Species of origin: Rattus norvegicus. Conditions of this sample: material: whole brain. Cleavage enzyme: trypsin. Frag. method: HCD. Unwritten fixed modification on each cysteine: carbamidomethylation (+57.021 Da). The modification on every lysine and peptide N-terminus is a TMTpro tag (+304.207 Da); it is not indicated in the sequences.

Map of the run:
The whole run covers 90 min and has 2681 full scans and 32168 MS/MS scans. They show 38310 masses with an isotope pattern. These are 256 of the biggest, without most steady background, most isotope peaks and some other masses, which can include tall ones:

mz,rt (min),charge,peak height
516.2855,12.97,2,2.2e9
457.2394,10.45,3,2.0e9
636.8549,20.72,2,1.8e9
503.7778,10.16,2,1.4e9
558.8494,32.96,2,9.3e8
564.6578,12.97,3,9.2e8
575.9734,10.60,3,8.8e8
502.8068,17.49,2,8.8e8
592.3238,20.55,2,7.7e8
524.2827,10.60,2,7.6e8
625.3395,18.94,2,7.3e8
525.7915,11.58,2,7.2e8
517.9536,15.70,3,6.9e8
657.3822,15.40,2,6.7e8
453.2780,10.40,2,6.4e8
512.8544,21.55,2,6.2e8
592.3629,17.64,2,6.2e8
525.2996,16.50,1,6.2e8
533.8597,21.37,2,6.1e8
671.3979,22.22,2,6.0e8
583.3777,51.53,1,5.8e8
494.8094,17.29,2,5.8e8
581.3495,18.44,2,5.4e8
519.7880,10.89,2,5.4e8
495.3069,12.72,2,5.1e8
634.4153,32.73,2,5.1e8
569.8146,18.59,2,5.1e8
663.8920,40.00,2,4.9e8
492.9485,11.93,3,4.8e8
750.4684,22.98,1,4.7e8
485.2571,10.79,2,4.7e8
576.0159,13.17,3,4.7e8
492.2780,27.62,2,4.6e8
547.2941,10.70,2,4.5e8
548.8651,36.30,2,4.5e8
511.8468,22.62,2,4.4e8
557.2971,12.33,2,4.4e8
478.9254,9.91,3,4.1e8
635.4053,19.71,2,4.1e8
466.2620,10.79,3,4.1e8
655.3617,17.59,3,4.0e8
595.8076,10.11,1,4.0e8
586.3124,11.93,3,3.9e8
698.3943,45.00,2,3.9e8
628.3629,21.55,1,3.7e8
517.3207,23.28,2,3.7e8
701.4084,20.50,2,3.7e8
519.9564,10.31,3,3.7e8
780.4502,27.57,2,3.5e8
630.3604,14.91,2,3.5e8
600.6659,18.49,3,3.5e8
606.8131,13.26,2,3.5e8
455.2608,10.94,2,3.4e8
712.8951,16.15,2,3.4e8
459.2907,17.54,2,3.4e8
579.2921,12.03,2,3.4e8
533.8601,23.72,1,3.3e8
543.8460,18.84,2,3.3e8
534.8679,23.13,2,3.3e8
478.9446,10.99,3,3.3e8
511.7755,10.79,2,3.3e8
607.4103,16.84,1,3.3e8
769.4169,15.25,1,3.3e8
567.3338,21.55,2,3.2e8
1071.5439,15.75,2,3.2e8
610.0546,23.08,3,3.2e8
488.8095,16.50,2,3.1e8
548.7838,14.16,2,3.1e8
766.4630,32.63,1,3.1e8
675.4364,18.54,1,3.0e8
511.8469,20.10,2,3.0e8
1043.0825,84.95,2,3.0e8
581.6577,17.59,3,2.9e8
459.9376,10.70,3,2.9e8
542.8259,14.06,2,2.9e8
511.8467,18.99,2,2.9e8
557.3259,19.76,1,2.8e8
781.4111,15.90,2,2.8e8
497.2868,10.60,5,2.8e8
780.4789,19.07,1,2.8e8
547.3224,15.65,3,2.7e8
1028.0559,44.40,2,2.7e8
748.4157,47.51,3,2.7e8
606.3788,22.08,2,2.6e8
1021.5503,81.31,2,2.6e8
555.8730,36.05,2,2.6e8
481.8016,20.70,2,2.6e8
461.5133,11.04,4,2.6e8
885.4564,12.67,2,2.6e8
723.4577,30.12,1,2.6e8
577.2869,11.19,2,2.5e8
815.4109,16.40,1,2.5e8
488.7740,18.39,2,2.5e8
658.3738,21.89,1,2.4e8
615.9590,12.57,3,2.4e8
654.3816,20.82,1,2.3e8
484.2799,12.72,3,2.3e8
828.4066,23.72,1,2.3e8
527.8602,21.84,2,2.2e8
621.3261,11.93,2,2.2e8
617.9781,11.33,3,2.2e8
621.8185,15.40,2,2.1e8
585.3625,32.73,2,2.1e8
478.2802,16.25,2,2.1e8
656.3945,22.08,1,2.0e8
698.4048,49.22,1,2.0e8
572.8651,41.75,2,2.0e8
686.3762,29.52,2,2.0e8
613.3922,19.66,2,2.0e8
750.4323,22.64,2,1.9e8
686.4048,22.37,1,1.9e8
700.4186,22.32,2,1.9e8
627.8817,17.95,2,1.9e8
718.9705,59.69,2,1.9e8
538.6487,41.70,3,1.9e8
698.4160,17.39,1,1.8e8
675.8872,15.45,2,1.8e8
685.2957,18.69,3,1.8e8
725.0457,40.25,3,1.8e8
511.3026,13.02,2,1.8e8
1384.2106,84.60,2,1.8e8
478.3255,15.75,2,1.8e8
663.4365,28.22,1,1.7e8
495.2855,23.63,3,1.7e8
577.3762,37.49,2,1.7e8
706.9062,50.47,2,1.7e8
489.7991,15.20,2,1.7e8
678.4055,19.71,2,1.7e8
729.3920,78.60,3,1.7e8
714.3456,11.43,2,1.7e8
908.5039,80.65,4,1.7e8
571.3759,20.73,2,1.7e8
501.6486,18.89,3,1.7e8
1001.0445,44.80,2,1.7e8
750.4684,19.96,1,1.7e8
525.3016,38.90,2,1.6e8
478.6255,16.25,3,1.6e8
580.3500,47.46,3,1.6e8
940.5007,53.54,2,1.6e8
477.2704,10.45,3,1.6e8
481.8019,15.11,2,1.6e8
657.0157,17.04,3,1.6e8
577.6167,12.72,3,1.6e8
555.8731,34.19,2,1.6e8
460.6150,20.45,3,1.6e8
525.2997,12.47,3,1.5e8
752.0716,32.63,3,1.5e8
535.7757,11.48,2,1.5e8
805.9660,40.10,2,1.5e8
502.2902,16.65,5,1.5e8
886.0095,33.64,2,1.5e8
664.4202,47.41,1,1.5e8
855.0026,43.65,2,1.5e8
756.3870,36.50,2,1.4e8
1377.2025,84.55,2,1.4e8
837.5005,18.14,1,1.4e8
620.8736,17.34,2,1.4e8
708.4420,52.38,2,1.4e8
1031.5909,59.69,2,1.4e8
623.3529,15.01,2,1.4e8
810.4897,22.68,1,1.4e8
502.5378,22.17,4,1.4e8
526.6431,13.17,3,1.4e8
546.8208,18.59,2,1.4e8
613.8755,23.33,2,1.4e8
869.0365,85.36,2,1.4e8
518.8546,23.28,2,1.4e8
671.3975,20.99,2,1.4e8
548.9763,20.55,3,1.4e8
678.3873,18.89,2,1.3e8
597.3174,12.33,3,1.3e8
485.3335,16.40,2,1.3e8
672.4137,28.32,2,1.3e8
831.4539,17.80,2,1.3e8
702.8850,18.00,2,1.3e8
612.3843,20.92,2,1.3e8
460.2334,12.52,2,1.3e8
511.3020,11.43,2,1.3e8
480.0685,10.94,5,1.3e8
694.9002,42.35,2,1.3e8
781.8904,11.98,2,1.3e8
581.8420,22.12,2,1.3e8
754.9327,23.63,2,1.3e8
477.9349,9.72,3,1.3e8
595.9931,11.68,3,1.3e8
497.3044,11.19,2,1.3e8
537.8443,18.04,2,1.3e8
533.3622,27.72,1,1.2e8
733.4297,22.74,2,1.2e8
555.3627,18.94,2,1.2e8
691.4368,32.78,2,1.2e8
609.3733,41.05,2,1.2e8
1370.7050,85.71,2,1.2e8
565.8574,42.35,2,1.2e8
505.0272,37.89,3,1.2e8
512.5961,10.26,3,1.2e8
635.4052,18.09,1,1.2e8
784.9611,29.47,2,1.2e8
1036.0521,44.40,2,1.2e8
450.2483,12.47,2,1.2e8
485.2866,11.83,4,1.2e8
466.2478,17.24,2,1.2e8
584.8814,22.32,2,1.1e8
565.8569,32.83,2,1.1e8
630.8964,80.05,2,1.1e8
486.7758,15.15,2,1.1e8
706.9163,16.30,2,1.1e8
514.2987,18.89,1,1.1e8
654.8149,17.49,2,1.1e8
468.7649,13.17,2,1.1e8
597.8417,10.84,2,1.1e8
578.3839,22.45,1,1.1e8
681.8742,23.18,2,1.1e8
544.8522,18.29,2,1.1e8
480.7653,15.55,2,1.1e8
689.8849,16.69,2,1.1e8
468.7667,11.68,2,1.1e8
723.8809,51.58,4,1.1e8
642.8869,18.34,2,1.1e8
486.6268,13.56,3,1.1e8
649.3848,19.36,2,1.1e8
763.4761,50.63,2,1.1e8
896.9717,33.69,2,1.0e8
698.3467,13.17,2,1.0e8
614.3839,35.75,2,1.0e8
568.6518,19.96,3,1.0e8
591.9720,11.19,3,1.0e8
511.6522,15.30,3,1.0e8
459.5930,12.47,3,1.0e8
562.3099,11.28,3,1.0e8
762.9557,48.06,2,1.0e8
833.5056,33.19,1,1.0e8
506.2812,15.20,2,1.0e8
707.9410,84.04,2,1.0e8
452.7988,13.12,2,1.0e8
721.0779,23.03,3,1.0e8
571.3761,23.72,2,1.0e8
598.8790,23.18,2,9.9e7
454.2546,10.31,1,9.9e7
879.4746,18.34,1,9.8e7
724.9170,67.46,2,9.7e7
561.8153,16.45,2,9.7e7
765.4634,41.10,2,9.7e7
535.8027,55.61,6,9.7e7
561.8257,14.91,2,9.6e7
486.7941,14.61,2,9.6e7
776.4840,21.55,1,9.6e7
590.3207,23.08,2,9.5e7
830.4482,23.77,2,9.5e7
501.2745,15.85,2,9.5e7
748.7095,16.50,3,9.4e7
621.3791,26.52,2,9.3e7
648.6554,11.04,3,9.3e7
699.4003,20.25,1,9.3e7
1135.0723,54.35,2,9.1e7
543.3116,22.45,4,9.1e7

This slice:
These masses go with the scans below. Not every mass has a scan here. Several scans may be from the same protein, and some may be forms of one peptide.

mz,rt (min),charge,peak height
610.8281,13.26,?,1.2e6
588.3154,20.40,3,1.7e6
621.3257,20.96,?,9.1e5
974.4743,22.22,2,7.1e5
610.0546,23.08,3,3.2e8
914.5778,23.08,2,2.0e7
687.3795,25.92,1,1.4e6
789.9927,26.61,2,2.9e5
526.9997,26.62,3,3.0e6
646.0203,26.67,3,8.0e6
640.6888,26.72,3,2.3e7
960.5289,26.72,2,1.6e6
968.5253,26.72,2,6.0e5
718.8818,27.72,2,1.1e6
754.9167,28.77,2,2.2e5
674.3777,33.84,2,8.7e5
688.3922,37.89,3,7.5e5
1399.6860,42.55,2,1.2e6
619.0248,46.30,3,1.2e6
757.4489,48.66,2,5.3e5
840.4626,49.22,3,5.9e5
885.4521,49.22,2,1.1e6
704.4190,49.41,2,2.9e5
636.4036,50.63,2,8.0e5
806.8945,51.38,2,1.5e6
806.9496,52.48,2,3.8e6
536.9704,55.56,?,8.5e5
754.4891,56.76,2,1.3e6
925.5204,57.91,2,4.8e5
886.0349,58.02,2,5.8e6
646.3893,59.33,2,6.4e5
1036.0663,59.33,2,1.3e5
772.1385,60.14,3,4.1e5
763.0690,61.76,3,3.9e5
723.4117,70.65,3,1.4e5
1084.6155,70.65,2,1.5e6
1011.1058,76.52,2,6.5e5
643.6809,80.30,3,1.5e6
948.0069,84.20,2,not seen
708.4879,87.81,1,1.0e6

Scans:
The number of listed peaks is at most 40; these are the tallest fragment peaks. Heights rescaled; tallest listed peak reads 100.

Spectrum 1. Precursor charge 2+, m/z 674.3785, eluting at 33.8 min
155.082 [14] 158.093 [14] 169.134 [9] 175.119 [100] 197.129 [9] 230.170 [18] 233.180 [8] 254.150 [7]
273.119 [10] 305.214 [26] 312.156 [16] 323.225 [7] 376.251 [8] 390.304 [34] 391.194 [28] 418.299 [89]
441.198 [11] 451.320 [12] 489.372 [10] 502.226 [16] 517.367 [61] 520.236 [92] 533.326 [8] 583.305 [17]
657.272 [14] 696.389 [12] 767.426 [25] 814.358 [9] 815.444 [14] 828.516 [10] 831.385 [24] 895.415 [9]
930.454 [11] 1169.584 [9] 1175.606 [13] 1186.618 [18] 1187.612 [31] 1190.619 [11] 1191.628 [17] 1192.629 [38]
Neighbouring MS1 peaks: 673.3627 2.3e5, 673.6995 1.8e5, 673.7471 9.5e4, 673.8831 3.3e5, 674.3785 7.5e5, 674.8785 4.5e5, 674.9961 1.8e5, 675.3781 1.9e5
Leading candidate: LVPVDETDR, probability 99%
Matched peaks: {"158.09": "y1-NH3", "169.13": "internal VP-CO", "175.12": "y1", "197.13": "internal VP", "273.12": "y2-NH3", "305.21": "intact tag", "312.16": "internal PVD", "390.30": "a1", "391.19": "y3", "418.30": "b1", "441.20": "internal PVDE", "489.37": "a2", "502.23": "y4-H2O", "517.37": "b2", "520.24": "y4", "657.27": "internal PVDETD", "814.36": "y7-NH3", "828.52": "b5", "831.39": "y7", "930.45": "y8"}

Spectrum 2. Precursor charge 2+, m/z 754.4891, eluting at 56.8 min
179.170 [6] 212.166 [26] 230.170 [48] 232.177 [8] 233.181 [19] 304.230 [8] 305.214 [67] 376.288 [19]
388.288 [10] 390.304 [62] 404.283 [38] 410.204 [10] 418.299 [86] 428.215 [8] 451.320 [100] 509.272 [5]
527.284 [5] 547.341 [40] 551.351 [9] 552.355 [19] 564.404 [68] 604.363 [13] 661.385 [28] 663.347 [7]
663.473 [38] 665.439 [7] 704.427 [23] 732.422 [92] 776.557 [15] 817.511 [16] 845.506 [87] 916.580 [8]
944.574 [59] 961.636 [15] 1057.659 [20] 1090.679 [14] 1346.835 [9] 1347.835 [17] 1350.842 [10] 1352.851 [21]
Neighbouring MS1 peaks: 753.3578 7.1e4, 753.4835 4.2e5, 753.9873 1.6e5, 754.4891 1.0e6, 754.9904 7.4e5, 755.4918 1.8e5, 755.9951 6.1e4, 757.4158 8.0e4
Leading candidate: IEGGALVLK, probability 99%
Matched peaks: {"305.21": "intact tag", "390.30": "a1", "418.30": "b1", "451.32": "y1", "547.34": "b2", "564.40": "y2", "604.36": "b3", "661.39": "b4", "663.47": "y3", "704.43": "a5", "732.42": "b5", "776.56": "y4", "817.51": "a6", "845.51": "b6", "916.58": "a7", "944.57": "b7", "961.64": "y7", "1057.66": "b8", "1090.68": "y8"}

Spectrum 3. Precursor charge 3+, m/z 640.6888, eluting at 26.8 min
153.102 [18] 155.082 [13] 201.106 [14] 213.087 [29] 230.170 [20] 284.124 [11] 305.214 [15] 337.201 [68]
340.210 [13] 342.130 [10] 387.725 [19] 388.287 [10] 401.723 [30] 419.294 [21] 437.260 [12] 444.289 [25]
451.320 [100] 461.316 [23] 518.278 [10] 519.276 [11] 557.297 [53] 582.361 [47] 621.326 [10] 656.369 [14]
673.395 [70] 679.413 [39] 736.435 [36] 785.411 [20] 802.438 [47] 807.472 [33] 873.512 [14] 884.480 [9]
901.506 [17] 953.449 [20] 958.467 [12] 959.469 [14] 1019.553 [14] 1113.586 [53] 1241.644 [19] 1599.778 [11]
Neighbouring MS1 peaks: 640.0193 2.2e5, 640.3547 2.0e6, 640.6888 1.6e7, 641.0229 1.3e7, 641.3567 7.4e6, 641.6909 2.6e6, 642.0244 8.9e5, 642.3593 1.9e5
Leading candidate: RPDEVPDAGPMK, probability 99%
Matched peaks: {"155.08": "internal GP", "213.09": "internal PD", "284.12": "internal PDA", "305.21": "intact tag", "337.20": "b3++", "340.21": "y3++", "342.13": "internal PDE", "401.72": "b4++", "451.32": "y1", "461.32": "b1", "557.30": "b7++", "582.36": "y2", "621.33": "b9++", "656.37": "b3-NH3", "673.40": "b3", "679.41": "y3", "736.44": "y4", "785.41": "b4-NH3", "802.44": "b4", "807.47": "y5", "873.51": "a5", "884.48": "b5-NH3", "901.51": "b5", "1019.55": "y7", "1113.59": "b7", "1241.64": "b9"}

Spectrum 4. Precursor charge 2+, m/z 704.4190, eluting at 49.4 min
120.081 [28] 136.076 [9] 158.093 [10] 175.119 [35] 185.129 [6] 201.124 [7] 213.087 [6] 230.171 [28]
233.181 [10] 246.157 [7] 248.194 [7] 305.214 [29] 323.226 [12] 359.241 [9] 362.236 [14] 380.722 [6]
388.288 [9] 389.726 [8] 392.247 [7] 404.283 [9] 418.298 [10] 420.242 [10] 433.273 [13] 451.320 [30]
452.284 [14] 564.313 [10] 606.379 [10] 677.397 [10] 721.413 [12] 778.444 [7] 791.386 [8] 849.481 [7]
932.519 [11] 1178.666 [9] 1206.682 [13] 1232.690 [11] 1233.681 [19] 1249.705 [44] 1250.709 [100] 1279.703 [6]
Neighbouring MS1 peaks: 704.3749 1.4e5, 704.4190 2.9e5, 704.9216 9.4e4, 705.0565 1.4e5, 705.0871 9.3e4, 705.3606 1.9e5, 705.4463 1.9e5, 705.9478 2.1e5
Leading candidate: GAMLTATVLAR, probability 99%
Matched peaks: {"158.09": "y1-NH3", "175.12": "y1", "246.16": "y2", "305.21": "intact tag", "359.24": "y3", "362.24": "b1", "433.27": "b2", "564.31": "b3", "677.40": "b4", "778.44": "b5", "849.48": "b6", "932.52": "b7-H2O"}

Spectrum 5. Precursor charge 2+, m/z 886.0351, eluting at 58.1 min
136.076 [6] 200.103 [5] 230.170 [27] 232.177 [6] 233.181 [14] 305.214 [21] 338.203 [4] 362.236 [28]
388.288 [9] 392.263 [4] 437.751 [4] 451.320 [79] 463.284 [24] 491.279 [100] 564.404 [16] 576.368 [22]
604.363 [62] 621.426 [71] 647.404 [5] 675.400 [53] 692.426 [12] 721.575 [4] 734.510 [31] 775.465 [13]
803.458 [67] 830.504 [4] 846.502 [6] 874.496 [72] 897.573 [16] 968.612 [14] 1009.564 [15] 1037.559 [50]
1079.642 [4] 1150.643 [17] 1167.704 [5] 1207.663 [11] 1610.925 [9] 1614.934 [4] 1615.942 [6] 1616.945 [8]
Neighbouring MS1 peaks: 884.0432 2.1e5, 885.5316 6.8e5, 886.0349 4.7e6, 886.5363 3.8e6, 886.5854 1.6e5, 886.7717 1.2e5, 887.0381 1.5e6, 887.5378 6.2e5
Leading candidate: GEIAQAYIGLK, probability 99%
Matched peaks: {"136.08": "Y immonium", "200.10": "internal AQ", "305.21": "intact tag", "362.24": "b1", "451.32": "y1", "463.28": "a2", "491.28": "b2", "564.40": "y2", "576.37": "a3", "604.36": "b3", "621.43": "y3", "647.40": "a4", "675.40": "b4", "734.51": "y4", "775.47": "a5", "803.46": "b5", "846.50": "a6", "874.50": "b6", "897.57": "y5", "968.61": "y6", "1009.56": "a7", "1037.56": "b7", "1079.64": "y7-NH3", "1150.64": "b8", "1167.70": "y8", "1207.66": "b9"}

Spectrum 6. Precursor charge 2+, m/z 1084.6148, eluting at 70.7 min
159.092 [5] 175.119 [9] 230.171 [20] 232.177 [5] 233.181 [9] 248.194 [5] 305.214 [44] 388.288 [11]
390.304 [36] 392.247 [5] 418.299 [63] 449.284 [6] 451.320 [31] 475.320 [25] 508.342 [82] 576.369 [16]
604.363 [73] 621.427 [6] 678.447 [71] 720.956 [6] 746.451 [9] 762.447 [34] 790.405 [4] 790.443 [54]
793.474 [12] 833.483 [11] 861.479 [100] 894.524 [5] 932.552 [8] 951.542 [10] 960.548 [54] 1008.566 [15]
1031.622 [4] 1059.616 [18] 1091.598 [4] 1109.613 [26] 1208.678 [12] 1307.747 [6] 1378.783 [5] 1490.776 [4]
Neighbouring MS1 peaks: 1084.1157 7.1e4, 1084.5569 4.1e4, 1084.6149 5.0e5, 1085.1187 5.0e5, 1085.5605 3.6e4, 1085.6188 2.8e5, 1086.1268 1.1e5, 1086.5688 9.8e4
Leading candidate: LGEWAVVTGGTDGIGK, probability 99%
Matched peaks: {"159.09": "W immonium", "305.21": "intact tag", "390.30": "a1", "418.30": "b1", "451.32": "y1", "475.32": "b2", "508.34": "y2", "576.37": "a3", "604.36": "b3", "621.43": "y3", "678.45": "y4", "762.45": "a4", "790.44": "b4", "793.47": "y5", "833.48": "a5", "861.48": "b5", "894.52": "y6", "932.55": "a6", "951.54": "y7", "960.55": "b6", "1008.57": "y8", "1031.62": "a7", "1059.62": "b7", "1091.60": "y9-H2O", "1109.61": "y9", "1208.68": "y10", "1307.75": "y11", "1378.78": "y12", "1490.78": "b12"}

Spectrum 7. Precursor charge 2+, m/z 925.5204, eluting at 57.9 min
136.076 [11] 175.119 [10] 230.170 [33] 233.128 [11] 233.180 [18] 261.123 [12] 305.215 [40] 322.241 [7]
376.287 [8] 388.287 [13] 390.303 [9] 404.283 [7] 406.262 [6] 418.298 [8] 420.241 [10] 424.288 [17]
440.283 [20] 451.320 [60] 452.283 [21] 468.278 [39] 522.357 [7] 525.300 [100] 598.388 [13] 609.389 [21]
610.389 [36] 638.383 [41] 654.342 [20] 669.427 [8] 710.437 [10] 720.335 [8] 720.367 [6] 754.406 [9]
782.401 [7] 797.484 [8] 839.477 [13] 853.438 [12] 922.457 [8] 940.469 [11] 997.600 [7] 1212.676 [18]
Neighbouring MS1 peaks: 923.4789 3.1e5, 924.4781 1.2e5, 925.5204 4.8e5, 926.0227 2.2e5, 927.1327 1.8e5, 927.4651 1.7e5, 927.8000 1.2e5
Leading candidate: FSDGAASIQAFK, probability 99%
Matched peaks: {"305.22": "intact tag", "424.29": "a1", "451.32": "y1", "452.28": "b1", "598.39": "y2", "654.34": "b3", "669.43": "y3", "754.41": "a5", "782.40": "b5", "797.48": "y4", "853.44": "b6", "922.46": "b7-H2O", "940.47": "b7", "997.60": "y6"}

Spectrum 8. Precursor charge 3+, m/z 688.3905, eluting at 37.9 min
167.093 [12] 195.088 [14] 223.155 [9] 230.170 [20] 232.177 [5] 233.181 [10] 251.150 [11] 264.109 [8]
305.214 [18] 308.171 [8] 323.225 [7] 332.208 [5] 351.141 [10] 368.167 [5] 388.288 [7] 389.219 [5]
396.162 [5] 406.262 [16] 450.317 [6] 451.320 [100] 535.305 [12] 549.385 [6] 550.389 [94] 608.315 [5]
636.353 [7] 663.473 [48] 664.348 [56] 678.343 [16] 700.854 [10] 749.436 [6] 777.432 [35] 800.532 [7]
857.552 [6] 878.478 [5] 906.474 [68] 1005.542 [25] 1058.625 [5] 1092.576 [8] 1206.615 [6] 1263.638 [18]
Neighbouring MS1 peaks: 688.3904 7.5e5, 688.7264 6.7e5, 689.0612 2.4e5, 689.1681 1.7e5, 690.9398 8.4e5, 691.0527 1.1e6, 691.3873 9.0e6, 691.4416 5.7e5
Leading candidate: TEELEVSNGHLVK, probability 99%
Matched peaks: {"167.09": "internal GH-CO", "195.09": "internal GH", "223.16": "internal HL-CO", "251.15": "internal HL", "305.21": "intact tag", "308.17": "internal GHL", "396.16": "internal SNGH", "406.26": "b1", "451.32": "y1", "535.31": "b2", "550.39": "y2", "636.35": "a3", "663.47": "y3", "664.35": "b3", "700.85": "b10++", "749.44": "a4", "777.43": "b4", "800.53": "y4", "857.55": "y5", "878.48": "a5", "906.47": "b5", "1005.54": "b6", "1058.63": "y7", "1092.58": "b7", "1206.62": "b8", "1263.64": "b9"}

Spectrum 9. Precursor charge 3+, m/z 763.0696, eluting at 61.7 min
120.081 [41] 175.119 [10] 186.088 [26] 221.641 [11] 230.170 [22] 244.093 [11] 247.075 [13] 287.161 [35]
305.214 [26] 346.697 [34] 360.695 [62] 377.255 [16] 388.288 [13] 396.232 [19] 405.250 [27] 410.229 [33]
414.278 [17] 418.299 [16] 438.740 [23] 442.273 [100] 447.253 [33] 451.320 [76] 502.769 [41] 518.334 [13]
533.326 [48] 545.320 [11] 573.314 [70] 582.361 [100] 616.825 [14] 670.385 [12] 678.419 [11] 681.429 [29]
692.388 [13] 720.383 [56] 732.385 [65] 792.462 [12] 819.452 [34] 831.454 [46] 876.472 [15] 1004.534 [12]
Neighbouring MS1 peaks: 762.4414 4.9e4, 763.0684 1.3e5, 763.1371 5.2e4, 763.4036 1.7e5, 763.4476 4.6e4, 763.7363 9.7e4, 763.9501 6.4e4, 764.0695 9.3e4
Leading candidate: HMFVGQIDMDQVMK, probability 99%
Matched peaks: {"120.08": "F immonium", "186.09": "internal GQ", "221.64": "b1++", "244.09": "internal DQ", "247.08": "internal DM", "287.16": "b2++", "305.21": "intact tag", "360.70": "b3++", "405.25": "y4++", "410.23": "b4++", "414.28": "a1", "438.74": "b5++", "442.27": "b1", "451.32": "y1", "502.77": "b6++", "545.32": "a2", "573.31": "b2", "582.36": "y2", "616.83": "b8++", "681.43": "y3", "692.39": "a3", "720.38": "b3", "792.46": "y4-NH3", "819.45": "b4", "876.47": "b5", "1004.53": "b6"}

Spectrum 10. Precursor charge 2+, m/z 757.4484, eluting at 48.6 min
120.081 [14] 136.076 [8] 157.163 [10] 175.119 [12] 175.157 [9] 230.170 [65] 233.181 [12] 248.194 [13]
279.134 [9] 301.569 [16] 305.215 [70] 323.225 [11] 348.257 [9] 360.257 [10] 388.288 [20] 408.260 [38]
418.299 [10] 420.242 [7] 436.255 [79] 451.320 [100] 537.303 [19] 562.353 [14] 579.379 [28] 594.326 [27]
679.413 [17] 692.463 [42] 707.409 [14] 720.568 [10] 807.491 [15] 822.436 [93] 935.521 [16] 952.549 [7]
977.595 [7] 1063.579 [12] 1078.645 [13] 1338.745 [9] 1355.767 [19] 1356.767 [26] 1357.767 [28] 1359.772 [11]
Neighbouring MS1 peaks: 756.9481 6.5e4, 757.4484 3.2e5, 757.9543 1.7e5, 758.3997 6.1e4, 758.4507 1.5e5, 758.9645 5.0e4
Leading candidate: MTGLDLQK, probability 99%
Matched peaks: {"305.22": "intact tag", "408.26": "a1", "436.26": "b1", "451.32": "y1", "537.30": "b2", "562.35": "y2-NH3", "579.38": "y2", "594.33": "b3", "679.41": "a4", "692.46": "y3", "707.41": "b4", "807.49": "y4", "822.44": "b5", "935.52": "b6", "977.60": "y6", "1063.58": "b7", "1078.65": "y7"}

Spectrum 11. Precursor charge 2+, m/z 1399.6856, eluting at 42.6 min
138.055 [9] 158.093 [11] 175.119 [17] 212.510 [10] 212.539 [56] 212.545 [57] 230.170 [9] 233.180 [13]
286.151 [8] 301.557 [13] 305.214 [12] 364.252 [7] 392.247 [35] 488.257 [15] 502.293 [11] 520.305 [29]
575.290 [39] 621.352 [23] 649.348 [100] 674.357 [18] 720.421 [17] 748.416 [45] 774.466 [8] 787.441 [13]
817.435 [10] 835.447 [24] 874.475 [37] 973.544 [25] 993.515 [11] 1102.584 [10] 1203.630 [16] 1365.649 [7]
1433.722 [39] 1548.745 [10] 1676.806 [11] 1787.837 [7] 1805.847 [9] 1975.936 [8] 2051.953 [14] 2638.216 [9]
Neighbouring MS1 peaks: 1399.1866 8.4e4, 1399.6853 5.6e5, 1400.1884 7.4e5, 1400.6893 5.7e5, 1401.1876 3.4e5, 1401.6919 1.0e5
Leading candidate: SQEVSGTEQDTETEVSLVSGQQR, probability 99%
Matched peaks: {"158.09": "y1-NH3", "175.12": "y1", "286.15": "y2-NH3", "305.21": "intact tag", "364.25": "a1", "392.25": "b1", "488.26": "y4", "502.29": "b2-H2O", "520.31": "b2", "575.29": "y5", "621.35": "a3", "649.35": "b3", "674.36": "y6", "720.42": "a4", "748.42": "b4", "787.44": "y7", "817.44": "b5-H2O", "835.45": "b5", "874.48": "y8", "973.54": "y9", "993.52": "b7", "1102.58": "y10", "1203.63": "y11", "1365.65": "b10", "1433.72": "y13", "1548.75": "y14", "1676.81": "y15", "1787.84": "y16-H2O", "1805.85": "y16"}

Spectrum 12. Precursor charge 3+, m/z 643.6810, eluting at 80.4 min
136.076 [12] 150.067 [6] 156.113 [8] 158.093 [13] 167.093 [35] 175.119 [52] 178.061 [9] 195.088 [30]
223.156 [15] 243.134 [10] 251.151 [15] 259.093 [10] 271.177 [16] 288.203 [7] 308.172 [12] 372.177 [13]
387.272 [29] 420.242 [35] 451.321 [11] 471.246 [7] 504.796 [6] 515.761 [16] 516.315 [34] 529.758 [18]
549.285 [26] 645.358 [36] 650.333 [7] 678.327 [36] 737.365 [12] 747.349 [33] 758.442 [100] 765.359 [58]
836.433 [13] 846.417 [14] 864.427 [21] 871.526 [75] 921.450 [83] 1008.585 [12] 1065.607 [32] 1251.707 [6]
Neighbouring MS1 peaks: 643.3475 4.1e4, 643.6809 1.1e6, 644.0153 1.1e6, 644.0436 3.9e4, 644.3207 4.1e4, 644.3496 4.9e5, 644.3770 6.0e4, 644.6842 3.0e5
Leading candidate: DEESVGHLLEEVLR, probability 99%
Matched peaks: {"158.09": "y1-NH3", "167.09": "internal GH-CO", "175.12": "y1", "195.09": "internal GH", "223.16": "internal HL-CO", "243.13": "internal LE", "251.15": "internal HL", "259.09": "internal EE", "271.18": "y2-NH3", "288.20": "y2", "308.17": "internal GHL", "372.18": "internal LEE", "387.27": "y3", "420.24": "b1", "471.25": "internal LEEV", "504.80": "y8++", "516.32": "y4", "529.76": "b7++", "549.29": "b2", "645.36": "y5", "650.33": "a3", "678.33": "b3", "737.37": "a4", "747.35": "b4-H2O", "758.44": "y6", "765.36": "b4", "836.43": "a5", "846.42": "b5-H2O", "864.43": "b5", "871.53": "y7", "921.45": "b6", "1008.59": "y8", "1065.61": "y9", "1251.71": "y11"}

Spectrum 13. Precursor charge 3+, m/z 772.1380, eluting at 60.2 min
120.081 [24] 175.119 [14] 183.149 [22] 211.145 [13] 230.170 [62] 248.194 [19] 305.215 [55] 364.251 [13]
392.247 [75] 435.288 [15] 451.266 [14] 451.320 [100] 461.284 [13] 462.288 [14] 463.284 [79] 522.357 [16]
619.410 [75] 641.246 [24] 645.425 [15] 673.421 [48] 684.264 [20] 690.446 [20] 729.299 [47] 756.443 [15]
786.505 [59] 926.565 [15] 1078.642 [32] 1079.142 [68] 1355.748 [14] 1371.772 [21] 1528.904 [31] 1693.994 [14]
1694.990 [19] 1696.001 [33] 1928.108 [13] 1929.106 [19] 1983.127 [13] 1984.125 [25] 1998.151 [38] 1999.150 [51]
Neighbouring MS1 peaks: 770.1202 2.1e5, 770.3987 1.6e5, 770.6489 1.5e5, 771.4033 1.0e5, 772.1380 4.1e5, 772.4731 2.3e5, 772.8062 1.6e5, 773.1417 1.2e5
Leading candidate: SAPLLPLTREELAPAK, probability 99%
Matched peaks: {"183.15": "internal PL-CO", "211.15": "internal PL", "305.22": "intact tag", "364.25": "a1", "392.25": "b1", "435.29": "a2", "451.32": "y1", "463.28": "b2", "522.36": "y2", "619.41": "y3", "645.43": "a4", "673.42": "b4", "690.45": "y4", "756.44": "b11++", "786.51": "b5", "926.57": "y14++", "1528.90": "y11", "1696.00": "b13"}

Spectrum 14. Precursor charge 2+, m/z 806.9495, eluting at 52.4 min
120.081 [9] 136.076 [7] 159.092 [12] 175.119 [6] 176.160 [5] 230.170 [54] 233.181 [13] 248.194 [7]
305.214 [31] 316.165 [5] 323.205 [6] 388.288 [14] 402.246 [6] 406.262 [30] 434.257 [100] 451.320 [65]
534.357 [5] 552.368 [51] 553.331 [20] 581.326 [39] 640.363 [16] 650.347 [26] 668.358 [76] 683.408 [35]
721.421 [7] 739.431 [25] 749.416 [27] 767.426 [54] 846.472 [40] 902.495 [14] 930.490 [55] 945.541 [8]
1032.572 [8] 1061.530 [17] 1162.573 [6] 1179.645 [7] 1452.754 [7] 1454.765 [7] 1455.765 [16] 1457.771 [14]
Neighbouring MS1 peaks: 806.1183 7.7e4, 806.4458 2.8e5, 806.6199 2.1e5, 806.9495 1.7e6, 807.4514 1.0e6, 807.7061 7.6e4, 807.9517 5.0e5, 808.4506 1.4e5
Leading candidate: EFSVYMTK, probability 99%
Matched peaks: {"120.08": "F immonium", "136.08": "Y immonium", "305.21": "intact tag", "406.26": "a1", "434.26": "b1", "451.32": "y1", "534.36": "y2-H2O", "552.37": "y2", "553.33": "a2", "581.33": "b2", "640.36": "a3", "650.35": "b3-H2O", "668.36": "b3", "683.41": "y3", "739.43": "a4", "749.42": "b4-H2O", "767.43": "b4", "846.47": "y4", "902.50": "a5", "930.49": "b5", "945.54": "y5", "1032.57": "y6", "1061.53": "b6", "1162.57": "b7", "1179.65": "y7"}

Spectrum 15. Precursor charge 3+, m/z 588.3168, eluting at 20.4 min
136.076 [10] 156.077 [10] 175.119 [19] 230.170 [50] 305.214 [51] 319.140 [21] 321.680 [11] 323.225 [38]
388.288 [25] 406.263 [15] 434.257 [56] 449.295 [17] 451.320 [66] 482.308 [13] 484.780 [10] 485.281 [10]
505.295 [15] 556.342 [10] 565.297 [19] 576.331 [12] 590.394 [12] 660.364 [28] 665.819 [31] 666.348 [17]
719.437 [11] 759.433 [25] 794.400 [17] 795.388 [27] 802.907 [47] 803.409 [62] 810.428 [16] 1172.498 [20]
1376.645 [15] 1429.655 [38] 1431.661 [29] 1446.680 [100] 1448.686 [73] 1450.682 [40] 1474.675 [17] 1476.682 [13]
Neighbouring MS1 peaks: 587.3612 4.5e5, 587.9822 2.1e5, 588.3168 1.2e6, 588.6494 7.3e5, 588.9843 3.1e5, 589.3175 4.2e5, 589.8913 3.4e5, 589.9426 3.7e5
Leading candidate: EMTETMERK, probability 99%
Matched peaks: {"305.21": "intact tag", "406.26": "a1", "434.26": "b1", "451.32": "y1", "484.78": "y5++", "485.28": "y5++ 13C", "565.30": "b2", "590.39": "y2-NH3", "666.35": "b3", "719.44": "y3-NH3", "795.39": "b4"}

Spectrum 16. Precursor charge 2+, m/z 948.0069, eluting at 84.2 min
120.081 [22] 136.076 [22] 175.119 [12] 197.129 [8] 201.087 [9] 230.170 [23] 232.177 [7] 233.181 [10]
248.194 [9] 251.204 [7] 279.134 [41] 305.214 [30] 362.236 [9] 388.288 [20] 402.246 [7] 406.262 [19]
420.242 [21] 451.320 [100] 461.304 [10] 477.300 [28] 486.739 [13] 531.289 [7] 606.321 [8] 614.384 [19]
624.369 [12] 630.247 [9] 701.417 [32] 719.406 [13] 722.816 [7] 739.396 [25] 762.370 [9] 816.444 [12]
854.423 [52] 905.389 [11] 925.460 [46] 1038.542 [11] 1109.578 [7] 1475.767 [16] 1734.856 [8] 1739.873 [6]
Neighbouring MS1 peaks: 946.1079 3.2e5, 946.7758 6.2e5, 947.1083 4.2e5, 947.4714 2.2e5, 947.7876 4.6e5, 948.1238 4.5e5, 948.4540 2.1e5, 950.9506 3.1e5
Leading candidate: DWLFQQIEENLR, probability 90%
Matched peaks: {"120.08": "F immonium", "175.12": "y1", "305.21": "intact tag", "402.25": "y3", "420.24": "b1", "531.29": "y4", "606.32": "b2", "719.41": "b3", "1475.77": "y11"}

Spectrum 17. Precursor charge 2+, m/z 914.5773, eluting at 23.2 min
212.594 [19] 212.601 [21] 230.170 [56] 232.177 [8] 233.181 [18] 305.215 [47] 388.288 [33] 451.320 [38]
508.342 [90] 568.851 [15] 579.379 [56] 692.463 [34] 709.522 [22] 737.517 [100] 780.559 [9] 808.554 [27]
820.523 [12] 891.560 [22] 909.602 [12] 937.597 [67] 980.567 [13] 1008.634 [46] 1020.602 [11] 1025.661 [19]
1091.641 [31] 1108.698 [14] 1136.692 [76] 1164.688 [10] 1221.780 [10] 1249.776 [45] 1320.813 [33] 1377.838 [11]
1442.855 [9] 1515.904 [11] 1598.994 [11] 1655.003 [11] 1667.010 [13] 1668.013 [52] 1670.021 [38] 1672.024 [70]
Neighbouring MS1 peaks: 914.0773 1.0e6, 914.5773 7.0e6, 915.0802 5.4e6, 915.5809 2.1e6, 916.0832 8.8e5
Leading candidate: KAEAQIAGK, probability 99%
Matched peaks: {"305.22": "intact tag", "451.32": "y1", "508.34": "y2", "568.85": "b5++", "579.38": "y3", "692.46": "y4", "709.52": "a1", "737.52": "b1", "780.56": "a2", "808.55": "b2", "820.52": "y5", "891.56": "y6", "909.60": "a3", "937.60": "b3", "1008.63": "b4", "1020.60": "y7", "1091.64": "y8", "1108.70": "a5", "1136.69": "b5", "1221.78": "a6", "1249.78": "b6", "1320.81": "b7", "1377.84": "b8"}

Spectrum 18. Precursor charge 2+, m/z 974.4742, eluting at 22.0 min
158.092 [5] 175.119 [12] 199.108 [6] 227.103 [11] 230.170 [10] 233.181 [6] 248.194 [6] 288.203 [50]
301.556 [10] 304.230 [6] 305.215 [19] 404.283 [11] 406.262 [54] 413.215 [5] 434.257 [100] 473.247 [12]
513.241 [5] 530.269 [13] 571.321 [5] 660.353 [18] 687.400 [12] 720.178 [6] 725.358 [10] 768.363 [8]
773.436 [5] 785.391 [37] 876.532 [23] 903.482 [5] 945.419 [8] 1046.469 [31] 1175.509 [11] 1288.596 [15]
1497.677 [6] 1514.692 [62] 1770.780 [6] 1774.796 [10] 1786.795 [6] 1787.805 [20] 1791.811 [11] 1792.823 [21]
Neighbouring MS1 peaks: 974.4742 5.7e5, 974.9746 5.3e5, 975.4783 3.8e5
Leading candidate: EPEIETCPGTGPSGGR, probability 99%
Matched peaks: {"158.09": "y1-NH3", "175.12": "y1", "199.11": "internal PE-CO", "227.10": "internal PE", "305.22": "intact tag", "406.26": "a1", "434.26": "b1", "473.25": "y5", "513.24": "y6-NH3", "530.27": "y6", "660.35": "b3", "768.36": "y9-NH3", "773.44": "b4", "785.39": "y9", "945.42": "y10", "1046.47": "y11", "1175.51": "y12", "1288.60": "y13", "1497.68": "y15-NH3", "1514.69": "y15"}

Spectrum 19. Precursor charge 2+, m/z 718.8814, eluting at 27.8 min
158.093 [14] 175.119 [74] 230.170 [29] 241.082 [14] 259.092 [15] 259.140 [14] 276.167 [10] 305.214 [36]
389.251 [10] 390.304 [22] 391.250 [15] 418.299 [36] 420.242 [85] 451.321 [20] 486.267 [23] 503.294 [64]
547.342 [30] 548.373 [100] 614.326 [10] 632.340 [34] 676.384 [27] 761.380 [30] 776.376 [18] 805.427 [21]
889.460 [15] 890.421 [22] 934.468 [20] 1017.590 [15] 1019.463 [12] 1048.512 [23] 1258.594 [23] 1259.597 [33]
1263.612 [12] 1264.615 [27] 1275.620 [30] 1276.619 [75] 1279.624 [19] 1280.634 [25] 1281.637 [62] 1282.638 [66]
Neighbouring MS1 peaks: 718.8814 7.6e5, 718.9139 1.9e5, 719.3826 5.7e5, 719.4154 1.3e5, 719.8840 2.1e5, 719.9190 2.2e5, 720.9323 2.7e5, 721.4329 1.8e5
Leading candidate: LEEEENLTR, probability 99%
Matched peaks: {"158.09": "y1-NH3", "175.12": "y1", "241.08": "internal EE-H2O", "259.09": "internal EE", "259.14": "y2-NH3", "276.17": "y2", "305.21": "intact tag", "389.25": "y3", "390.30": "a1", "418.30": "b1", "486.27": "y4-NH3", "503.29": "y4", "547.34": "b2", "614.33": "y5-H2O", "632.34": "y5", "676.38": "b3", "761.38": "y6", "805.43": "b4", "890.42": "y7", "934.47": "b5", "1019.46": "y8", "1048.51": "b6"}

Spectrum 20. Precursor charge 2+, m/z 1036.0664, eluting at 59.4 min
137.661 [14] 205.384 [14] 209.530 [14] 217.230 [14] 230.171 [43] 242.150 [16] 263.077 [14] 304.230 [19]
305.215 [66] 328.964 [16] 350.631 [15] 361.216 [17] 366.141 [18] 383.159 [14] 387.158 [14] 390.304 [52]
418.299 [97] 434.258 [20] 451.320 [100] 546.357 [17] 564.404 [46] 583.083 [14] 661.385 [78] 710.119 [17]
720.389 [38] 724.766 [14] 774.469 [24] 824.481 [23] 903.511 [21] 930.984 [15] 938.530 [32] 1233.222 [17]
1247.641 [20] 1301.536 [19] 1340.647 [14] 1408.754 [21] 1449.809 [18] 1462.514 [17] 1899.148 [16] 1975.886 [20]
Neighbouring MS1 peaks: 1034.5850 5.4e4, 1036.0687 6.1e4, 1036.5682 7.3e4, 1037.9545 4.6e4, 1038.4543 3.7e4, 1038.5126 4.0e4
Leading candidate: IQDLETENMELK, probability 99%
Matched peaks: {"305.22": "intact tag", "390.30": "a1", "418.30": "b1", "451.32": "y1", "546.36": "b2", "564.40": "y2", "661.39": "b3", "774.47": "b4", "824.48": "y4", "903.51": "b5", "938.53": "y5", "1247.64": "b8"}

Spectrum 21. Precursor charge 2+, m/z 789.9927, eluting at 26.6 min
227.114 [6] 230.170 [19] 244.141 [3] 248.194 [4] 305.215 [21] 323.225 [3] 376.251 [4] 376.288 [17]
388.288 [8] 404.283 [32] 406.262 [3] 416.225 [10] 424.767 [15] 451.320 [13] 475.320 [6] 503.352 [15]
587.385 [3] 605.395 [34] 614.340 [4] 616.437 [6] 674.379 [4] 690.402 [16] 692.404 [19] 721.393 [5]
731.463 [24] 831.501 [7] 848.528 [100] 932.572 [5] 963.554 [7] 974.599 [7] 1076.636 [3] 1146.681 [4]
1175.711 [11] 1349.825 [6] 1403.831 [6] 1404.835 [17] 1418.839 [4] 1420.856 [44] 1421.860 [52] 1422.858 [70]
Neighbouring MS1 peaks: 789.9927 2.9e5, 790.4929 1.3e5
Leading candidate: VVLDSRPGK, probability 99%
Matched peaks: {"244.14": "internal SR", "305.22": "intact tag", "376.29": "a1", "404.28": "b1", "424.77": "y5++", "451.32": "y1", "503.35": "b2", "587.39": "y3-H2O", "605.40": "y3", "616.44": "b3", "731.46": "b4", "831.50": "y5-NH3", "848.53": "y5", "963.55": "y6", "974.60": "b6", "1076.64": "y7", "1175.71": "y8"}

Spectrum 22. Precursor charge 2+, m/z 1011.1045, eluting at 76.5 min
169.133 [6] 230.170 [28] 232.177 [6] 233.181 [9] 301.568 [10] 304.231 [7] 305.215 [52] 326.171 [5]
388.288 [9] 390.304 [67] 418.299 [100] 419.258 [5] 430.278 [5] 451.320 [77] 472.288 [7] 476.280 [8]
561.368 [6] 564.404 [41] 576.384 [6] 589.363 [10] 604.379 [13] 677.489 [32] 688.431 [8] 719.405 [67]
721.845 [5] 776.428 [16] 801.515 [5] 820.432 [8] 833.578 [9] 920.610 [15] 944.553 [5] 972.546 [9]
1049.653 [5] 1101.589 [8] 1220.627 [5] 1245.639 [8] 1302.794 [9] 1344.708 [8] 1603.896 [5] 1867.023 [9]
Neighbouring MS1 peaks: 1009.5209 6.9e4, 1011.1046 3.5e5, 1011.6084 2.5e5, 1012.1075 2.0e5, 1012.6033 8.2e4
Leading candidate: IWDGPVESGVLLK, probability 99%
Matched peaks: {"305.22": "intact tag", "326.17": "internal PVE", "390.30": "a1", "418.30": "b1", "451.32": "y1", "564.40": "y2", "576.38": "a2", "604.38": "b2", "677.49": "y3", "719.41": "b3", "776.43": "b4", "833.58": "y5", "920.61": "y6", "944.55": "a6", "972.55": "b6", "1049.65": "y7", "1101.59": "b7", "1245.64": "b9", "1302.79": "y10", "1344.71": "b10", "1603.90": "y12"}

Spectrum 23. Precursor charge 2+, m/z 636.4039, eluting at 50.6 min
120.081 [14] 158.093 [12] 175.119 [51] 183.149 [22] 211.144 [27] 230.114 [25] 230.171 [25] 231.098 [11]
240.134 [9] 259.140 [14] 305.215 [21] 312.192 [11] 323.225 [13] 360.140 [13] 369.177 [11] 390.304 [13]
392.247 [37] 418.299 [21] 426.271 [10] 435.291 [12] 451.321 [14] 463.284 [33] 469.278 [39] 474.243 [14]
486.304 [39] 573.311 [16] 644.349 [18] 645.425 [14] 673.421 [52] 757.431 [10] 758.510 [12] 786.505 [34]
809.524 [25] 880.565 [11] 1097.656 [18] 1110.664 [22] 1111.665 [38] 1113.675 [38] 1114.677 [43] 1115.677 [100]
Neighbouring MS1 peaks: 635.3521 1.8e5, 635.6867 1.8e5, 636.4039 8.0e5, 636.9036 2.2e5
Compared with scan 13, this peptide measures about 1042.60 Da lighter. Shared peaks include scan 13's b1, b2, b4 and b5. Moved by the same mass: scan 13's y11 to 486.30 (y4 here).
Leading candidate: SAPLLPLTR, probability 99%
Matched peaks: {"158.09": "y1-NH3", "175.12": "y1", "259.14": "y2-NH3", "305.22": "intact tag", "312.19": "internal PLT", "392.25": "b1", "435.29": "a2", "463.28": "b2", "469.28": "y4-NH3", "486.30": "y4", "645.43": "a4", "673.42": "b4", "758.51": "a5", "786.51": "b5", "809.52": "y7", "880.57": "y8"}

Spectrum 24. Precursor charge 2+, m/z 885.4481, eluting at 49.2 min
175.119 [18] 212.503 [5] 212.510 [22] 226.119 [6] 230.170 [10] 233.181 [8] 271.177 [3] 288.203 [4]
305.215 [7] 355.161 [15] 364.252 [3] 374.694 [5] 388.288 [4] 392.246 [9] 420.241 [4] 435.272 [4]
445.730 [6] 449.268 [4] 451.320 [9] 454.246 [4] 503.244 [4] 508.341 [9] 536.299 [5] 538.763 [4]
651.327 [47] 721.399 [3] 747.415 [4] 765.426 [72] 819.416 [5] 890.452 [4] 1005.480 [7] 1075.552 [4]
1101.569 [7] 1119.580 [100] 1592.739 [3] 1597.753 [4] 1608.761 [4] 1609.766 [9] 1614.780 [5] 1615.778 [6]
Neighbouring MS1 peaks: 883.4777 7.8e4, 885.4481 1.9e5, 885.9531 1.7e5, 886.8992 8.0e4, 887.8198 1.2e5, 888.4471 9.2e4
Leading candidate: SGSDPAADAATSFLR, probability 90%
Matched peaks: {"175.12": "y1", "271.18": "y2-NH3", "288.20": "y2", "305.22": "intact tag", "355.16": "internal DPAA", "364.25": "a1", "392.25": "b1", "435.27": "y3", "449.27": "b2", "536.30": "b3", "651.33": "b4", "747.42": "y7-H2O", "765.43": "y7", "819.42": "b6", "890.45": "b7", "1005.48": "b8", "1101.57": "y11-H2O", "1119.58": "y11"}

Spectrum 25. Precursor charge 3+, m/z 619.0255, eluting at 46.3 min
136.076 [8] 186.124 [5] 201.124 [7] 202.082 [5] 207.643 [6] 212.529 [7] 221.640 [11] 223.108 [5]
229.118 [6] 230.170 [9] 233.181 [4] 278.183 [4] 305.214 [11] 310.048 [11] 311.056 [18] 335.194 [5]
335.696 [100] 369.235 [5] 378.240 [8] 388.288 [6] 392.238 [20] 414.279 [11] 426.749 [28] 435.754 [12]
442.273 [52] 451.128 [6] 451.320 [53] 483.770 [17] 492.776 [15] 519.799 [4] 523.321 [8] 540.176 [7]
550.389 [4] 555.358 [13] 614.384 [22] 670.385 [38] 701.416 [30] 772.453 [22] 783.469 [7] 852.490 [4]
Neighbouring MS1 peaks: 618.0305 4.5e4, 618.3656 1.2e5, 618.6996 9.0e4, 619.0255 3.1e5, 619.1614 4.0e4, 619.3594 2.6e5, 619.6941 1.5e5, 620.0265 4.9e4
Leading candidate: HLDLSNVASYK, probability 99%
Matched peaks: {"136.08": "Y immonium", "201.12": "internal LS", "202.08": "internal SN", "221.64": "b1++", "229.12": "internal LD", "278.18": "b2++", "305.21": "intact tag", "335.70": "b3++", "392.24": "b4++", "414.28": "a1", "426.75": "b5-H2O++", "435.75": "b5++", "442.27": "b1", "451.32": "y1", "483.77": "b6-H2O++", "492.78": "b6++", "555.36": "b2", "614.38": "y2", "670.39": "b3", "701.42": "y3", "772.45": "y4", "783.47": "b4", "852.49": "b5-H2O"}

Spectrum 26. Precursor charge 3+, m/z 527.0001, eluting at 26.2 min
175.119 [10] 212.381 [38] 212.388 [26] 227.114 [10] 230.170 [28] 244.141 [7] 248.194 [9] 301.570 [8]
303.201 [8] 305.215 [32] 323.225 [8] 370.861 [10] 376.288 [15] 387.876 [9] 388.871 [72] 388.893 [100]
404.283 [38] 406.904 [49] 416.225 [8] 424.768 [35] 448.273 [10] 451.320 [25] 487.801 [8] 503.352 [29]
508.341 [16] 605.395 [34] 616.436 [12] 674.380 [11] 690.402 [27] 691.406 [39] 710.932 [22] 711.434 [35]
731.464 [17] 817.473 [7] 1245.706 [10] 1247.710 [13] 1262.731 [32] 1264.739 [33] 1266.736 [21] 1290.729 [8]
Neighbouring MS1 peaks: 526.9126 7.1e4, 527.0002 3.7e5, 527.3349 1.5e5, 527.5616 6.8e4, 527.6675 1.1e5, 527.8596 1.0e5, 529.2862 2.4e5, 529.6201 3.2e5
Same neutral mass as scan 21, at another charge and at about the same time. The peaks in common include that scan's b1, b2, b3, b4, y1, y3 and y5++.
Leading candidate: VVLDSRPGK, probability 99%
Matched peaks: {"303.20": "y3++", "305.22": "intact tag", "376.29": "a1", "404.28": "b1", "424.77": "y5++", "451.32": "y1", "487.80": "b6++", "503.35": "b2", "508.34": "y2", "605.40": "y3", "616.44": "b3", "731.46": "b4"}

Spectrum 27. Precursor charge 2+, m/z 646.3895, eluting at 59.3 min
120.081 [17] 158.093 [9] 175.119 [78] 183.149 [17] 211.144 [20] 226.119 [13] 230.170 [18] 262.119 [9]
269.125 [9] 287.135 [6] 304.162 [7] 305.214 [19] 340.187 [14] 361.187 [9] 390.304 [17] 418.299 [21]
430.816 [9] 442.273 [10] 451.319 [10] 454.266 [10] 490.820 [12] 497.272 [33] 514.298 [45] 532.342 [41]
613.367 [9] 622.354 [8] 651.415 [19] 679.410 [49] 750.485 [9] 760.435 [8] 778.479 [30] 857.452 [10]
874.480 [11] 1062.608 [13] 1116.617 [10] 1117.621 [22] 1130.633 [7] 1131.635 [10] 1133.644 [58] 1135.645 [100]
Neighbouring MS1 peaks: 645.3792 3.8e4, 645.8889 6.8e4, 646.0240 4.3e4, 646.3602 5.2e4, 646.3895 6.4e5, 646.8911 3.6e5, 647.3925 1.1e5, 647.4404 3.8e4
Leading candidate: LNFVPLER, probability 99%
Matched peaks: {"120.08": "F immonium", "158.09": "y1-NH3", "175.12": "y1", "183.15": "internal PL-CO", "211.14": "internal PL", "262.12": "internal NF", "287.14": "y2-NH3", "304.16": "y2", "305.21": "intact tag", "340.19": "internal PLE", "361.19": "internal NFV", "390.30": "a1", "418.30": "b1", "497.27": "y4-NH3", "514.30": "y4", "532.34": "b2", "613.37": "y5", "651.42": "a3", "679.41": "b3", "750.49": "a4", "760.44": "y6", "778.48": "b4", "857.45": "y7-NH3", "874.48": "y7"}

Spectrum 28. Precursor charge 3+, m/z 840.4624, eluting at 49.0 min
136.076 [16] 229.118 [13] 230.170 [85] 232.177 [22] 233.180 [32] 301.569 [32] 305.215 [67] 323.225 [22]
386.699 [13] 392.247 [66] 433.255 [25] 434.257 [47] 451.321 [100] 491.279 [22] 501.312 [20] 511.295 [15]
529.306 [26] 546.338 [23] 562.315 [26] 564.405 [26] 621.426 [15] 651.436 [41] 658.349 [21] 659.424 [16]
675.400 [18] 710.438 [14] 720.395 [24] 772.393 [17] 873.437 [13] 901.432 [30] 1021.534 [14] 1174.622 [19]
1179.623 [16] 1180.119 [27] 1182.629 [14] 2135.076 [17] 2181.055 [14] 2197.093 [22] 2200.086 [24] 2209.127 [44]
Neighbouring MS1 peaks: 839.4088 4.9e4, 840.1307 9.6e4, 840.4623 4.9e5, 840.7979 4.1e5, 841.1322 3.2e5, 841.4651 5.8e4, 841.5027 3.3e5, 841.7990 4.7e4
Leading candidate: SHENEAEALRGEIQSLK, probability 99%
Matched peaks: {"305.22": "intact tag", "386.70": "b4++", "392.25": "b1", "451.32": "y1", "501.31": "a2", "511.30": "b2-H2O", "529.31": "b2", "564.41": "y2", "651.44": "y3", "658.35": "b3", "772.39": "b4", "873.44": "a5", "901.43": "b5"}

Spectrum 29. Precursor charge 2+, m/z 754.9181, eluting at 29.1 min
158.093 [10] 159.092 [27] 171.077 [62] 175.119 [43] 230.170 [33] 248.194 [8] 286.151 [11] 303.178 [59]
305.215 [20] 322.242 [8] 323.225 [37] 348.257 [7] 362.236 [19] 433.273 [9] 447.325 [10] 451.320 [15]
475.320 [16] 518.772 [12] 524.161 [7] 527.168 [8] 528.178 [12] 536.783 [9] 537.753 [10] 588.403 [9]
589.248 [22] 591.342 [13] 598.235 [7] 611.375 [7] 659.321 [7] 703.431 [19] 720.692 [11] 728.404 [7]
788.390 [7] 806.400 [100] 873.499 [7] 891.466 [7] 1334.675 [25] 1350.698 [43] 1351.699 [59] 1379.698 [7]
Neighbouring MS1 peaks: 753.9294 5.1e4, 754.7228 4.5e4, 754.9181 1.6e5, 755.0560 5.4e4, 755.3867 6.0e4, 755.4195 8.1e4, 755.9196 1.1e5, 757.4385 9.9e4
Leading candidate: GIIDSTVSEQR, probability 99%
Matched peaks: {"158.09": "y1-NH3", "175.12": "y1", "286.15": "y2-NH3", "303.18": "y2", "305.22": "intact tag", "362.24": "b1", "447.33": "a2", "475.32": "b2", "588.40": "b3", "703.43": "b4", "788.39": "y7-H2O", "806.40": "y7", "873.50": "b6-H2O"}

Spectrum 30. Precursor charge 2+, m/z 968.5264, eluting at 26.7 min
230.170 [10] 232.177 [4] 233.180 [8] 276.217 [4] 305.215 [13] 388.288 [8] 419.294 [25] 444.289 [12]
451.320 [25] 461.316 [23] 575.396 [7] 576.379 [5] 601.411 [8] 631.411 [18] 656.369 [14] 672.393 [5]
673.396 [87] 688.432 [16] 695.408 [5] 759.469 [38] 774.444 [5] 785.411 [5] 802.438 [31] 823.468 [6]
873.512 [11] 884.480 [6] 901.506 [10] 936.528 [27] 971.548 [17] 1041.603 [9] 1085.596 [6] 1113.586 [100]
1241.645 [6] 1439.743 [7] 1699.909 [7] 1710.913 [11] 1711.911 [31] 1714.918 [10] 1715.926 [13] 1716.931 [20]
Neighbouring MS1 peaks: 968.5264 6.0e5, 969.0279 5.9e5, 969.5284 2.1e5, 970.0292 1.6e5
Against scan 3, the neutral mass is about 15.99 Da heavier. The peaks in common include scan 3's b1, b3, b4, b5, b7, b9 and y1. Shifted by that mass: scan 3's y3 to 695.41, y5 to 823.47.
Leading candidate: RPDEVPDAGPM[Oxidation]K, probability 99%
Matched peaks: {"305.22": "intact tag", "451.32": "y1", "461.32": "b1", "631.41": "y3-CH4SO", "656.37": "b3-NH3", "673.40": "b3", "688.43": "y4-CH4SO", "695.41": "y3", "759.47": "y5-CH4SO", "774.44": "a4", "785.41": "b4-NH3", "802.44": "b4", "823.47": "y5", "873.51": "a5", "884.48": "b5-NH3", "901.51": "b5", "936.53": "parent-CH4SO++", "971.55": "y7-CH4SO", "1085.60": "a7", "1113.59": "b7", "1241.65": "b9"}

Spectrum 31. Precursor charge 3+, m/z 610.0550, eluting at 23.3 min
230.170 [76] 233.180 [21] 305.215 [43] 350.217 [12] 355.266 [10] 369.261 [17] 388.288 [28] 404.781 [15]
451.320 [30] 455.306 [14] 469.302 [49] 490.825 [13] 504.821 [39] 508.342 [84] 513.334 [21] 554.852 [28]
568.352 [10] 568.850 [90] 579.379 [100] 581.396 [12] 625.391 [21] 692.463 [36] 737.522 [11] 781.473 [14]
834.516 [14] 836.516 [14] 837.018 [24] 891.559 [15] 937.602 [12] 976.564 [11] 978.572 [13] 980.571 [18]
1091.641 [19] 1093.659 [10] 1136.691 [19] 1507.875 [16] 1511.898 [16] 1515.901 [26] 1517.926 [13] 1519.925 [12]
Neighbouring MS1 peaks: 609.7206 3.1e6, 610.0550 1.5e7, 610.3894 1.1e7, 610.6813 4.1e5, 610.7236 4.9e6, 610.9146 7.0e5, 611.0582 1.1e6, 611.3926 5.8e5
Same neutral mass as scan 17, in a different charge state and at about the same time. The peaks in common include scan 17's b5, b5++, y1, y2, y3, y4, y6 and y8.
Leading candidate: KAEAQIAGK, probability 99%
Matched peaks: {"305.22": "intact tag", "369.26": "b1++", "404.78": "b2++", "451.32": "y1", "469.30": "b3++", "504.82": "b4++", "508.34": "y2", "568.85": "b5++", "579.38": "y3", "625.39": "b6++", "692.46": "y4", "737.52": "b1", "891.56": "y6", "937.60": "b3", "1091.64": "y8", "1136.69": "b5"}

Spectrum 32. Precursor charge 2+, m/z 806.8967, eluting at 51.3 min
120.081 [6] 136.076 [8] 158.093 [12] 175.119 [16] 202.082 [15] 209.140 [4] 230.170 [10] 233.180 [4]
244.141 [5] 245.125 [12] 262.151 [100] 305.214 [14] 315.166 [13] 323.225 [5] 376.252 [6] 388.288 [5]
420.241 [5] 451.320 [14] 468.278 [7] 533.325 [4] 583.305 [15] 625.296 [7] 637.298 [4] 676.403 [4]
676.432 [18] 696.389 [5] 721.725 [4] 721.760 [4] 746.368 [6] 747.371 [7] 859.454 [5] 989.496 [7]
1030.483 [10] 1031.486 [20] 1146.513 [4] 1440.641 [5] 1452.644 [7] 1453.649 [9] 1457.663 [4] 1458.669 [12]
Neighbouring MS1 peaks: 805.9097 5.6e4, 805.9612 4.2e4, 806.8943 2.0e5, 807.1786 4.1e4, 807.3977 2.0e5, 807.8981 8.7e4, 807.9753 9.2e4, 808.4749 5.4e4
Leading candidate: YDYLEFTDSR, probability 99%
Matched peaks: {"120.08": "F immonium", "136.08": "Y immonium", "158.09": "y1-NH3", "175.12": "y1", "244.14": "y2-H2O", "245.13": "y2-NH3", "262.15": "y2", "305.21": "intact tag", "468.28": "b1", "583.31": "b2", "625.30": "y5", "746.37": "b3", "859.45": "b4", "1030.48": "y8"}

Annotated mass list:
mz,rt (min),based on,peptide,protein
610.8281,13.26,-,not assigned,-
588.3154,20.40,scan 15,EMTETMERK,Myo5a
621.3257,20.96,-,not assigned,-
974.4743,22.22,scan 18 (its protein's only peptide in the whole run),EPEIETCPGTGPSGGR,Cnst (rests on one peptide)
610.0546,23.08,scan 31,KAEAQIAGK,Got2
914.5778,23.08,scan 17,KAEAQIAGK,Got2
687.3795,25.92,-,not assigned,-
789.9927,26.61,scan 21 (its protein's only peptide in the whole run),VVLDSRPGK,Ptgr2 (rests on one peptide)
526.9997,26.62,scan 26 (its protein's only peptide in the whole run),VVLDSRPGK,Ptgr2 (rests on one peptide)
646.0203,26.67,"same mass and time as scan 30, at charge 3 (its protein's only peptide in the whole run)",RPDEVPDAGPM[Oxidation]K,Nptn (rests on one peptide)
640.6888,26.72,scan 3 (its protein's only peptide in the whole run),RPDEVPDAGPMK,Nptn (rests on one peptide)
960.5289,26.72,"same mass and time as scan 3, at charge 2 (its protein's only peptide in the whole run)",RPDEVPDAGPMK,Nptn (rests on one peptide)
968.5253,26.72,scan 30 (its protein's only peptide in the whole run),RPDEVPDAGPM[Oxidation]K,Nptn (rests on one peptide)
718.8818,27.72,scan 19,LEEEENLTR,Luzp1
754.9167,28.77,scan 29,GIIDSTVSEQR,Atp2b1
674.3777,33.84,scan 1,LVPVDETDR,Zzef1
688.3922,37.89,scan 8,TEELEVSNGHLVK,Lrrfip1
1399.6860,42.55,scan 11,SQEVSGTEQDTETEVSLVSGQQR,Ank1
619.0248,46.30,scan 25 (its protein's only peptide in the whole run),HLDLSNVASYK,Pacsin2 (rests on one peptide)
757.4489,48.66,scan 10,MTGLDLQK,Mrps22
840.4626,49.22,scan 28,SHENEAEALRGEIQSLK,Myo5a
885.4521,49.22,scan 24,SGSDPAADAATSFLR,Ank1
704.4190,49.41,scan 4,GAMLTATVLAR,Icam5
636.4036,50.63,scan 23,SAPLLPLTR,Acin1
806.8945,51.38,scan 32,YDYLEFTDSR,Zzef1
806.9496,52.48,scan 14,EFSVYMTK,Got2
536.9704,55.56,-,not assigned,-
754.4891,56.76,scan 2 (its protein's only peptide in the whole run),IEGGALVLK,Ten1 (rests on one peptide)
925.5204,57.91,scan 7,FSDGAASIQAFK,Sik3
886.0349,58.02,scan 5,GEIAQAYIGLK,Myo5a
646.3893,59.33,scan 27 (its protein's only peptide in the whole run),LNFVPLER,Nrdc (rests on one peptide)
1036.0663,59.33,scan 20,IQDLETENMELK,Gulp1
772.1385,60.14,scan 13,SAPLLPLTREELAPAK,Acin1
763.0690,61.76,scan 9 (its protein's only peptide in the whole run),HMFVGQIDMDQVMK,Abhd3 (rests on one peptide)
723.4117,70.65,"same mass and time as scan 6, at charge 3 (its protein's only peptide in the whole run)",LGEWAVVTGGTDGIGK,Hsd17b12 (rests on one peptide)
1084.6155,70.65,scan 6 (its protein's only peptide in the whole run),LGEWAVVTGGTDGIGK,Hsd17b12 (rests on one peptide)
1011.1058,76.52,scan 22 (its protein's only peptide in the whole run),IWDGPVESGVLLK,Csmd2 (rests on one peptide)
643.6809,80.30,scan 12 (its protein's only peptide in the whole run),DEESVGHLLEEVLR,Crppa (rests on one peptide)
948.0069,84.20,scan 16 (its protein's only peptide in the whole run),DWLFQQIEENLR,Tanc1 (rests on one peptide)
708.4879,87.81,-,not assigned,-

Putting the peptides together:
- Scans 1 and 32: 2 peptides of Zinc finger ZZ-type and EF-hand domain containing 1 (Zzef1, D3ZG78). These scans cover residues 1135-1144 and 1444-1452 of its 2965 residues.
- Scans 5, 15 and 28: 3 peptides of Unconventional myosin-Va (Myo5a, Q9QYF3). These scans cover residues 1051-1059, 1306-1316 and 1332-1348 of its 1828 residues.
- Scans 11 and 24: 2 peptides of Ankyrin 1 (Ank1, A0A8I6GAS7). These scans cover residues 8-22 and 1653-1675 of its 1895 residues.
- Scans 13 and 23: 2 peptides of Apoptotic chromatin condensation inducer in the nucleus (Acin1, E9PST5). These scans cover residues 526-541 of its 1339 residues.
- Scans 14, 17 and 31: 2 peptides of Aspartate aminotransferase, mitochondrial (Got2, P00507). These scans cover residues 82-90 and 397-404 of its 430 residues.